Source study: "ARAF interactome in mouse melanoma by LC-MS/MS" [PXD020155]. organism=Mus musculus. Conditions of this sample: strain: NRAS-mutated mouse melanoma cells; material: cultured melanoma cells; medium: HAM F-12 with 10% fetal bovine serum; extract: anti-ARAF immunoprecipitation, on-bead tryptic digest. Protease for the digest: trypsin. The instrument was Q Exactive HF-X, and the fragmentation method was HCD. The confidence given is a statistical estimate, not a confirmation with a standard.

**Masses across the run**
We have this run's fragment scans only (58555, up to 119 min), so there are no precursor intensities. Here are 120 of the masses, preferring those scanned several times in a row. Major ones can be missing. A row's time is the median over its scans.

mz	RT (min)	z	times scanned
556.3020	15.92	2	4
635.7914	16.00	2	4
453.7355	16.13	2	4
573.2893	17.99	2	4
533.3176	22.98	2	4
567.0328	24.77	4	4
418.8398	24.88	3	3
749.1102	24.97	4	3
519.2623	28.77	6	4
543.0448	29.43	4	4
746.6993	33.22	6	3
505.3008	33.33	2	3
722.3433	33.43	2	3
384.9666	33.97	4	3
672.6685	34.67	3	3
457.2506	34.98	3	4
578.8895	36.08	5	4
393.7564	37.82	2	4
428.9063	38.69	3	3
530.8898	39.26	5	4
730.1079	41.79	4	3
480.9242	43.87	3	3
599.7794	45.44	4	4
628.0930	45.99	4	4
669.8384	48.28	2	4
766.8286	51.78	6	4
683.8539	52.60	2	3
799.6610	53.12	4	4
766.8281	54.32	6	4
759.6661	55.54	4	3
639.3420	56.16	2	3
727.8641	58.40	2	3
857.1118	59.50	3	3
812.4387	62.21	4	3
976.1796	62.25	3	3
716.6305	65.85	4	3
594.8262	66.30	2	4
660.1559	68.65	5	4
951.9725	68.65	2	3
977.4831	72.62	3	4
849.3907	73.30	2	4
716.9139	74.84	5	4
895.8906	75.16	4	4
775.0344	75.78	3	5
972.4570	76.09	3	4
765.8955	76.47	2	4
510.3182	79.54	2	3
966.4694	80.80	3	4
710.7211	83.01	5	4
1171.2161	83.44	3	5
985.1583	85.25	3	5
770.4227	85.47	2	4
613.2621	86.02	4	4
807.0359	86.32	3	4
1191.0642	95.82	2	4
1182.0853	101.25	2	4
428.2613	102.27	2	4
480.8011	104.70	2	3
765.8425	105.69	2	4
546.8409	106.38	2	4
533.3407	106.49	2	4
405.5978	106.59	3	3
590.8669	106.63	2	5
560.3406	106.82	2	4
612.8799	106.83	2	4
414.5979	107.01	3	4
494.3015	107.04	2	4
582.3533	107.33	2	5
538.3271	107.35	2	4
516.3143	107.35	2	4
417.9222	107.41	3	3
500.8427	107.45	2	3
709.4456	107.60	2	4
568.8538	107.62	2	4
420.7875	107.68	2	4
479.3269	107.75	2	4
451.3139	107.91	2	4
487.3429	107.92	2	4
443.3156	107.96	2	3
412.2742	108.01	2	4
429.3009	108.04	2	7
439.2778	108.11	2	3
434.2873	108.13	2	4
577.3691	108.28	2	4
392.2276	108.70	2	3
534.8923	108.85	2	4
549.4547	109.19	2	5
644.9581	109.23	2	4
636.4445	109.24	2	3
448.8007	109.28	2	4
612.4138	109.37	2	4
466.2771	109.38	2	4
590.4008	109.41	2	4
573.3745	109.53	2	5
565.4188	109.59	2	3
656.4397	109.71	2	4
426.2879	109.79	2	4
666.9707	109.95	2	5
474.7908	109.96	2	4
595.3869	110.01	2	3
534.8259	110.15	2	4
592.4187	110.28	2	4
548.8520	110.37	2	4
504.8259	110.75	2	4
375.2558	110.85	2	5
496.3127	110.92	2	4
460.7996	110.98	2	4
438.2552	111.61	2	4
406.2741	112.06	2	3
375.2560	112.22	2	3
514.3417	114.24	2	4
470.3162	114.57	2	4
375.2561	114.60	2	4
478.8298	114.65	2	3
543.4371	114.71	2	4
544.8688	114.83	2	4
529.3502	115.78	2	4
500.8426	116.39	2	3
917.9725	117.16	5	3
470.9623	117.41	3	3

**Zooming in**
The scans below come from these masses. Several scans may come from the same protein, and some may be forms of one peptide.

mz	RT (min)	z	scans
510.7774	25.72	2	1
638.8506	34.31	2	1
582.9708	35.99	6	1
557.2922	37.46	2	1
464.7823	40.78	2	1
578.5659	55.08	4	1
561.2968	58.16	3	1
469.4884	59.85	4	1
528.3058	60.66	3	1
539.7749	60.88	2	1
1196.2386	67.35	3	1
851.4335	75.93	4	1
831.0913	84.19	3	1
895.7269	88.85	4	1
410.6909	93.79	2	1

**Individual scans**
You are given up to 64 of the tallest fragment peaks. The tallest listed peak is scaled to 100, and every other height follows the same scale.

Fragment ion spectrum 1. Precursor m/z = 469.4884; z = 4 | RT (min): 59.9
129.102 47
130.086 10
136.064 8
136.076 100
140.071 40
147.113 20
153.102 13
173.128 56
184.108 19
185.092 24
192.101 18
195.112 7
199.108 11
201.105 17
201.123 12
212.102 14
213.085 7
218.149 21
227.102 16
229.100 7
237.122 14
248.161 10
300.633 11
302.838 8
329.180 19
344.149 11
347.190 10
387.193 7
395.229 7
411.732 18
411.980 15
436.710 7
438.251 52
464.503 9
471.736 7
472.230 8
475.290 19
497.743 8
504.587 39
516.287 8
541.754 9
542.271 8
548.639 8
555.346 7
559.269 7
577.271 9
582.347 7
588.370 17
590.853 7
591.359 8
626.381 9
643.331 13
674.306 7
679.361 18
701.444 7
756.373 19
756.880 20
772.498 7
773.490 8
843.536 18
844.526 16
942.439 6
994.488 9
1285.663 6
Potential peptides:
* YTVPEYKDSLHFFTK (prob. 99%)
Matched peaks:
ion	m/z
y1-H2O	129.102
y1-NH3	130.086
Imm-Y	136.076
y1	147.113
a2	237.122
y2	248.161
y3	395.229
y11^3	472.230
y12^3	504.587
y10^2	643.331
y5	679.361
y12^2	756.373
y12^2+i	756.880
y8	994.488
y10	1285.663

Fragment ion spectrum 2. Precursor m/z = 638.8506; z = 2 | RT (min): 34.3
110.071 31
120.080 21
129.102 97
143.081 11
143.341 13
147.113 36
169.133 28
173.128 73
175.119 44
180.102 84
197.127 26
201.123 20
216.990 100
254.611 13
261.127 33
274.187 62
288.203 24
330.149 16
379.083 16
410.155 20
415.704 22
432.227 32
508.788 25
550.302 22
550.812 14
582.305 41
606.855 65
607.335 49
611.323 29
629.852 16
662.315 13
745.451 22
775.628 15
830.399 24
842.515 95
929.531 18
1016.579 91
Potential peptides:
* IM(+15.99)SSPLSKELR (prob. 99%)
Matched peaks:
ion	m/z
y1	175.119
b2-CH4SO	197.127
b2	261.127
y2	288.203
b3-H2O	330.149
y9^2	508.788
y10^2	582.305
precursor-CH4SO^2	606.855
precursor-H2O^2	629.852
y6	745.451
y7	842.515
y8	929.531
y9	1016.579

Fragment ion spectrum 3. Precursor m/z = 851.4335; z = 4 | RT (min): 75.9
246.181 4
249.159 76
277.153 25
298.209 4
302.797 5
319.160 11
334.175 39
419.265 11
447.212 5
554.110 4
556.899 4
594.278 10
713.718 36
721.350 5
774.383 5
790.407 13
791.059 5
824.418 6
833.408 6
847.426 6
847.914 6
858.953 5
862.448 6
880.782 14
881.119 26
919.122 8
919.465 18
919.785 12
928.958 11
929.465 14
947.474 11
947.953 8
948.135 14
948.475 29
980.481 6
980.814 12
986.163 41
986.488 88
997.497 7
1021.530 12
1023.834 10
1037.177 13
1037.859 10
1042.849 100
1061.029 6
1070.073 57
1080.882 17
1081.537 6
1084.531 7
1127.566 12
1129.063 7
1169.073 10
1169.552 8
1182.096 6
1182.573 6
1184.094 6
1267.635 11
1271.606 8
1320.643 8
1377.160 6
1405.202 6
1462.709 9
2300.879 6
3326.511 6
Potential peptides:
* YLGINSDGLVVGRSDAIGPREQWEPVFQDGK (prob. 90%)
Matched peaks:
ion	m/z
a2	249.159
b2	277.153
y3	319.160
b3	334.175
y4	447.212
y5	594.278
y7	790.407
y21^3	791.059
y24^3	880.782
y24^3+i	881.119
y25^3	919.122
y8	919.465
y16^2	928.958
y16^2+i	929.465
y26^3	948.135
y26^3+i	948.475
b27^3	986.163
y17^2	986.488
y28^3	1023.834
y29^3	1042.849
y20-H2O^2	1127.566
b26^2	1405.202

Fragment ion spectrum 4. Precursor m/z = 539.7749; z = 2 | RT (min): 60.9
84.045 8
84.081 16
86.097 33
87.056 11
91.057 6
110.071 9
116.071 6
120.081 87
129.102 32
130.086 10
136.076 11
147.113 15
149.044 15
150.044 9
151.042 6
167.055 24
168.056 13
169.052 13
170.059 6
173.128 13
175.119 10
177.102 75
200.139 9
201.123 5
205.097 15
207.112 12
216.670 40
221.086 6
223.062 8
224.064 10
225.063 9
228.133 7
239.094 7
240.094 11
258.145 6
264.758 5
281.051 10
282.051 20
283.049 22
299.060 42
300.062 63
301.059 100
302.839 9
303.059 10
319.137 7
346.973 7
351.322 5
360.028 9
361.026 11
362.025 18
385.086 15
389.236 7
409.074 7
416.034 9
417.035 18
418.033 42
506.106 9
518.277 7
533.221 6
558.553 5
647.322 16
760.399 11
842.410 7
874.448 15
Potential peptides:
* GFNLEELEK (prob. 99%)
Matched peaks:
ion	m/z
Imm-E-H2O	84.045
Imm-K-NH3	84.081
Imm-L/I	86.097
Imm-N	87.056
Imm-F	120.081
y1-H2O	129.102
y1-NH3	130.086
y1	147.113
a2	177.102
b2	205.097
y2-H2O	258.145
b3	319.137
y3	389.236
y4	518.277
y5	647.322
y6	760.399
y7	874.448

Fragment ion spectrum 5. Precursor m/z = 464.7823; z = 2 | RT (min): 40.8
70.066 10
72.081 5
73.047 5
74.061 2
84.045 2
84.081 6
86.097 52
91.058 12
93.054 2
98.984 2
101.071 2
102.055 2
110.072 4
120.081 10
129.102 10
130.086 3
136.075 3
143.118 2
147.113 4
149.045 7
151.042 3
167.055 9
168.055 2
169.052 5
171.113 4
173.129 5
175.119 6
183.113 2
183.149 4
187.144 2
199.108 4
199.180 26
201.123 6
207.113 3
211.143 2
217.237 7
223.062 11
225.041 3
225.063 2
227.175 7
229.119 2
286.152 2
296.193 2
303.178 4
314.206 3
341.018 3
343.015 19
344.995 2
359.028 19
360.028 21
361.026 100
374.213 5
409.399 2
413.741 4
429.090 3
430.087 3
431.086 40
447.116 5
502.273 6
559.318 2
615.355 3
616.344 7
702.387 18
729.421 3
Potential peptides:
* LLSLQAQR (prob. 99%)
Matched peaks:
ion	m/z
Imm-Q-NH3	84.045
Imm-L/I	86.097
Imm-Q	101.071
y1	175.119
a2	199.180
b2	227.175
y2-NH3	286.152
b3-H2O	296.193
y2	303.178
b3	314.206
y3	374.213
y4	502.273
y5	615.355
y6	702.387

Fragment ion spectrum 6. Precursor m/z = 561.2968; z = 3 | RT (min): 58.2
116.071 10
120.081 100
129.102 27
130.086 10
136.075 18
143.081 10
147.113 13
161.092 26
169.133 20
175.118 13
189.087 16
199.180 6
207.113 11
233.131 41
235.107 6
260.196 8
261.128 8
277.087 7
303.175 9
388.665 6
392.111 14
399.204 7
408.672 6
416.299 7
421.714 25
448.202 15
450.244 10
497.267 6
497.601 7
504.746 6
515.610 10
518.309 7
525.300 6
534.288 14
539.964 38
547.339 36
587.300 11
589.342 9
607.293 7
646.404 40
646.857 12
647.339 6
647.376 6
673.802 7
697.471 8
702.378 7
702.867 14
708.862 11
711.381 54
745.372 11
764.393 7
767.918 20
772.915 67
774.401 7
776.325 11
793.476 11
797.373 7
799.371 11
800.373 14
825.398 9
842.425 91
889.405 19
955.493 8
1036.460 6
Potential peptides:
* M(+15.99)LEDRDLFVMRLK (prob. 99%)
Matched peaks:
ion	m/z
Imm-F	120.081
y1-H2O	129.102
y1-NH3	130.086
y1	147.113
a2	233.131
y2	260.196
b2	261.128
b6^2	388.665
y3	416.299
int. FVMR	534.288
precursor-CH4SO^3	539.964
y4	547.339
y9^2	589.342
y5	646.404
y10^2	646.857
y11-H2O^2	702.378
y11-NH3^2	702.867
y11^2	711.381
y12^2	767.918
b6	776.325
y6	793.476
b7	889.405
b8	1036.460

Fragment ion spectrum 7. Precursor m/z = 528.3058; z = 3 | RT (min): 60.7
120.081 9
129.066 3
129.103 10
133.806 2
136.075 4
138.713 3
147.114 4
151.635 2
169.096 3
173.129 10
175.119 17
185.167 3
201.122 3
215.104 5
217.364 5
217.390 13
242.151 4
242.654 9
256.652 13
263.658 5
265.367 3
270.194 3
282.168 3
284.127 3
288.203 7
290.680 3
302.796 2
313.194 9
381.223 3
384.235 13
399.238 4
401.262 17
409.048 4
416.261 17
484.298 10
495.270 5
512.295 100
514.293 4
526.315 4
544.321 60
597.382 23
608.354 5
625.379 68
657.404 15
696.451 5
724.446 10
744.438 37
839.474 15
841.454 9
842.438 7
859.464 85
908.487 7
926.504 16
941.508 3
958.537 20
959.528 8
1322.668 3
Potential peptides:
* RLNQLVDSLQQLR (prob. 99%)
Matched peaks:
ion	m/z
int. SL-CO	173.129
y1	175.119
int. SL	201.122
int. VD	215.104
int. QL	242.151
b4^2	256.652
b2	270.194
y2	288.203
b5^2	313.194
b3	384.235
y3-NH3	399.238
y3	416.261
a4	484.298
b4-NH3	495.270
b4	512.295
y4	544.321
a5	597.382
b5-NH3	608.354
b5	625.379
y5	657.404
a6	696.451
b6	724.446
y6	744.438
b7	839.474
y7-H2O	841.454
y7-NH3	842.438
y7	859.464
b8	926.504
y8-NH3	941.508
y8	958.537

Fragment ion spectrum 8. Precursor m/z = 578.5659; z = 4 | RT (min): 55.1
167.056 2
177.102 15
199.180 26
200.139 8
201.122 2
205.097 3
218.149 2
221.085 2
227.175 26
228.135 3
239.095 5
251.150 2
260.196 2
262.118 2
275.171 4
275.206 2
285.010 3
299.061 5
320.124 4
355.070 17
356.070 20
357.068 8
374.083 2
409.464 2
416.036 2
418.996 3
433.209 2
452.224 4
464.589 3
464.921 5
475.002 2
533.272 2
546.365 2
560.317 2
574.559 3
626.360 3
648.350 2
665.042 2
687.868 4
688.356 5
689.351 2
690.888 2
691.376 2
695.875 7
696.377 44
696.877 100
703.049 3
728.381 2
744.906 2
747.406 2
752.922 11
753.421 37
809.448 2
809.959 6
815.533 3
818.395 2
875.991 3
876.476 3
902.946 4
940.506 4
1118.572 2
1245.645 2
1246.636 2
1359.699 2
Potential peptides:
* KGFNLEELEKNNAHSIQVLK (prob. 90%)
Matched peaks:
ion	m/z
y2	260.196
b5	560.317
y11^2	626.360
b6	689.351
y12^2	690.888
y19^3	728.381
b7	818.395
y15^2	876.476

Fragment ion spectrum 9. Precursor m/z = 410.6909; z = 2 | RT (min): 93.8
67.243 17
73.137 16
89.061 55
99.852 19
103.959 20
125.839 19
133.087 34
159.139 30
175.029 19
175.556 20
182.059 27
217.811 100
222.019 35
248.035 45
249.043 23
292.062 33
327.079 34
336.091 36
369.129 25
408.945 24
Potential peptides: none found

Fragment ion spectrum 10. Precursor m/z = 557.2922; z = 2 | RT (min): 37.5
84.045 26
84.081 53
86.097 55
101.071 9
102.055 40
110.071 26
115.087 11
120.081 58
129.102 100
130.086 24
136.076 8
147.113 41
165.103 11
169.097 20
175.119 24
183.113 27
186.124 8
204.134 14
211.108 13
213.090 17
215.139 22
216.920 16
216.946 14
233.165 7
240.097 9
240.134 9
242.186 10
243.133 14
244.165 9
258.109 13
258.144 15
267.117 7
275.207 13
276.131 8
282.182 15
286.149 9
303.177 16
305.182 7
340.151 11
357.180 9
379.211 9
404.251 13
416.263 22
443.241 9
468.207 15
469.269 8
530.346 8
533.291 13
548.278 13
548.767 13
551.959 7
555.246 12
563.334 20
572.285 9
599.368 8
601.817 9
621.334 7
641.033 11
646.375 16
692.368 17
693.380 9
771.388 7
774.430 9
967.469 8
Potential peptides:
* (-17.03)-QVEQLEKEK (prob. 99%)
Matched peaks:
ion	m/z
a1	84.045
Imm-K-NH3	84.081
Imm-L/I	86.097
Imm-Q	101.071
Imm-E	102.055
y1-H2O	129.102
y1-NH3	130.086
y1	147.113
a2	183.113
b2	211.108
y2-H2O	258.144
b3	340.151
y6-NH3^2	379.211
y3	404.251
y7-H2O^2	443.241
b4	468.207
y4	533.291
y5	646.375
y6	774.430
b8	967.469

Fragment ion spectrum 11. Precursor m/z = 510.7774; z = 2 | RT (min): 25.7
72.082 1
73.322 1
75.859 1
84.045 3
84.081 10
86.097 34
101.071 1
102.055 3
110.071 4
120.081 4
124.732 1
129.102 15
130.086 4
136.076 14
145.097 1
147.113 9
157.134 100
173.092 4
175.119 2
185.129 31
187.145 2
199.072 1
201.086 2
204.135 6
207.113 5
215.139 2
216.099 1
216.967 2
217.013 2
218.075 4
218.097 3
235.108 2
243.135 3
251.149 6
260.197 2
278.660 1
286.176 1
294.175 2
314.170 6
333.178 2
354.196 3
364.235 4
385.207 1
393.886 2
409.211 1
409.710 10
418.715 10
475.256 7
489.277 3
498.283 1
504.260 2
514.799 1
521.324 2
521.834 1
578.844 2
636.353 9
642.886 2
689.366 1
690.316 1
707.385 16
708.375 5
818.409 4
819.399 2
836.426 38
Potential peptides:
* AIEAFREGK (prob. 99%)
Matched peaks:
ion	m/z
Imm-E-H2O	84.045
Imm-K-NH3	84.081
Imm-L/I	86.097
Imm-E	102.055
Imm-F	120.081
y1-H2O	129.102
y1-NH3	130.086
y1	147.113
a2	157.134
int. EA-CO	173.092
b2	185.129
int. EA	201.086
y2	204.135
int. IE-CO	215.139
int. IE	243.135
a3	286.176
b3	314.170
y3	333.178
y6^2	354.196
b4	385.207
b7^2	409.211
y7-H2O^2	409.710
y7^2	418.715
y8^2	475.256
y4	489.277
int. EAFR	504.260
y5	636.353
y6-H2O	689.366
y6	707.385
y7-H2O	818.409
y7-NH3	819.399
y7	836.426

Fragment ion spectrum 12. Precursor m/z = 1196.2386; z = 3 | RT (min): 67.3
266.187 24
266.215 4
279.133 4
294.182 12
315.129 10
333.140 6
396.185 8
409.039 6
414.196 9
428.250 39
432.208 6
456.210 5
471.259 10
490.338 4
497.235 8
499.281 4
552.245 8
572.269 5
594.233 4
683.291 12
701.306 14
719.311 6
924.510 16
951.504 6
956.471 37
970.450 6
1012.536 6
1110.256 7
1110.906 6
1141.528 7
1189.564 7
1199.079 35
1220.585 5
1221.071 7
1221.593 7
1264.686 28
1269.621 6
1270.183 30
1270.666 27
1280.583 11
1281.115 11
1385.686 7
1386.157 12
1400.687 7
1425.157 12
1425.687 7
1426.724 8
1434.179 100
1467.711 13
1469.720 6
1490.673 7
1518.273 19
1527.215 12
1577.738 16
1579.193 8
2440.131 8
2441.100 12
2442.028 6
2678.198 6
Potential peptides:
* SSASVTGEPPLYPTGSDSSRAAPGSGTSTFSFAPPSK selected as M+1 (prob. 90%)
Matched peaks:
ion	m/z
b4-H2O	315.129
b4	333.140
b5-H2O	414.196
y4	428.250
b5	432.208
int. PPLY	471.259
y5	499.281
b7-H2O	572.269
b8-H2O	701.306
b8	719.311
y24-H2O^2	1141.528
b12	1189.564
y25^2	1199.079
y26^2	1280.583
y28^2	1385.686
y29-H2O^2	1425.157
y29-NH3^2	1425.687
y29^2	1434.179
y15	1467.711
y31^2	1527.215
y32^2	1577.738

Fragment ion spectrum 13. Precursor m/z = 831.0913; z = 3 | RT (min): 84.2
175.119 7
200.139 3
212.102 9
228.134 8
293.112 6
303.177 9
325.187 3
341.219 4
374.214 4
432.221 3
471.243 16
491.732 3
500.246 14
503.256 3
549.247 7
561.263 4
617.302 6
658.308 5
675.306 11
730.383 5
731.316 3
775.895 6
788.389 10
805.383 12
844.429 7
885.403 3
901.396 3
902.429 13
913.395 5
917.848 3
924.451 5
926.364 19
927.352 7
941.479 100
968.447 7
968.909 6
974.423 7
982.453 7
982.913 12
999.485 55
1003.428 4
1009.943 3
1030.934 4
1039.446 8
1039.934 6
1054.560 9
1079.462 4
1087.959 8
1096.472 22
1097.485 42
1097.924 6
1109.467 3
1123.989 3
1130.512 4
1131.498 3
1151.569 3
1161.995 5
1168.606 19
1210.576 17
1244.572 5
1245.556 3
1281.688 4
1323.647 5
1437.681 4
Potential peptides:
* KHDITELNSDAVNLISHATQER (prob. 90%)
Matched peaks:
ion	m/z
y1	175.119
int. NLI	341.219
y3	432.221
y8^2	471.243
b14^2	775.895
y21^3	788.389
y8-NH3	924.451
y8	941.479
y18^2	999.485
y9	1054.560
y10-NH3	1151.569
y10	1168.606
b12	1323.647
b13	1437.681

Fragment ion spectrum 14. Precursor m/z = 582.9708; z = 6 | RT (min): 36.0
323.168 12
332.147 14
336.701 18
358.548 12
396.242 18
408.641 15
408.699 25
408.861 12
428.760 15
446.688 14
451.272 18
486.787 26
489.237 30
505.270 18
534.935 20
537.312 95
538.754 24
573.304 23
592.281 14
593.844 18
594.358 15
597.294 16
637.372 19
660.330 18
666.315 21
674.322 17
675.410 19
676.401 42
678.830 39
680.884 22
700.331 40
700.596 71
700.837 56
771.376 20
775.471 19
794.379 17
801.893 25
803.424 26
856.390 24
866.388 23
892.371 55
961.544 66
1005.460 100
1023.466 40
Potential peptides:
* KRPLESGNESFKDNPSTSGTSSLTATKPFRPR (prob. 90%)
Matched peaks:
ion	m/z
y5^2	336.701
y9^3	358.548
y10^3	396.242
y7^2	451.272
y8^2	486.787
b14^3	534.935
y9^2	537.312
y11^2	637.372
y12^2	680.884
b14^2	801.893
y15^2	803.424

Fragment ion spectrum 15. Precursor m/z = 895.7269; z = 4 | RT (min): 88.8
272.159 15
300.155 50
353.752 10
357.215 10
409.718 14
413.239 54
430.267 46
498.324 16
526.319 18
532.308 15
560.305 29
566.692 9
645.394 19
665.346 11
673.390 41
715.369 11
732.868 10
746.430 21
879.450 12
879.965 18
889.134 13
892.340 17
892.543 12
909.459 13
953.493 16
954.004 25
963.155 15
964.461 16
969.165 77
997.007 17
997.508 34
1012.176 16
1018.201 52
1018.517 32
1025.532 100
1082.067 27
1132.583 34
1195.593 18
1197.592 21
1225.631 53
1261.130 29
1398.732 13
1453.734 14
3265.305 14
Potential peptides:
* LGELLFPSSLAGETLGSFSGLRVGQAEDSTKPVSK selected as M+2 (prob. 90%)
Matched peaks:
ion	m/z
a3	272.159
b3	300.155
b4	413.239
y4	430.267
a5	498.324
b5	526.319
a6	645.394
b6	673.390
y7	746.430
y17^2	879.965
y18^2	953.493
y29^3	969.165
y19^2	997.007
y19^2+i	997.508
y30^3	1018.201
y20^2	1025.532
y21^2	1082.067
y22^2	1132.583
y24^2	1225.631
y25^2	1261.130

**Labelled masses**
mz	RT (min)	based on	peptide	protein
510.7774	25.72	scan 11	AIEAFREGK	Ddx41
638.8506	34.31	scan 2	IM(+15.99)SSPLSKELR	Rpl26
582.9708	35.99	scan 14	KRPLESGNESFKDNPSTSGTSSLTATKPFRPR	Taf4b
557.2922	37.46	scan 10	(-17.03)-QVEQLEKEK	Eif3a
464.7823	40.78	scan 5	LLSLQAQR	Taf4b
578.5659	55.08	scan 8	KGFNLEELEKNNAHSIQVLK	Gnl3
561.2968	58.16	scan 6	M(+15.99)LEDRDLFVMRLK	Eif3a
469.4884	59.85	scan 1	YTVPEYKDSLHFFTK	Gnl3
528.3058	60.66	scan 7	RLNQLVDSLQQLR	Nup214
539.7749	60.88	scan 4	GFNLEELEK	Gnl3
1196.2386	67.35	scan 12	SSASVTGEPPLYPTGSDSSRAAPGSGTSTFSFAPPSK selected as M+1	Nup214
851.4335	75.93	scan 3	YLGINSDGLVVGRSDAIGPREQWEPVFQDGK	Frg1
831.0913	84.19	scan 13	KHDITELNSDAVNLISHATQER	Taf4b
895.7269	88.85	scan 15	LGELLFPSSLAGETLGSFSGLRVGQAEDSTKPVSK selected as M+2	Nup214
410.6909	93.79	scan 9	unlabelled	-

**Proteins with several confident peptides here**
- Scans 1, 4 and 8: 3 peptides of Guanine nucleotide-binding protein-like 3 (Gnl3, Q8CI11). These scans cover residues 348-362 and 420-439 of its 538 residues.
- Scans 5, 13 and 14: 3 peptides of Transcription initiation factor TFIID subunit 4B (Taf4b, G5E8Z2). These scans cover residues 576-583, 659-680 and 788-819 of its 850 residues.
- Scans 6 and 10: 2 peptides of Eukaryotic translation initiation factor 3 subunit A (Eif3a, P23116). These scans cover residues 673-681 and 753-765 of its 1344 residues.
- Scans 7, 12 and 15: 3 peptides of Nuclear pore complex protein Nup214 (Nup214, Q80U93). These scans cover residues 489-525, 868-880 and 1329-1363 of its 2085 residues.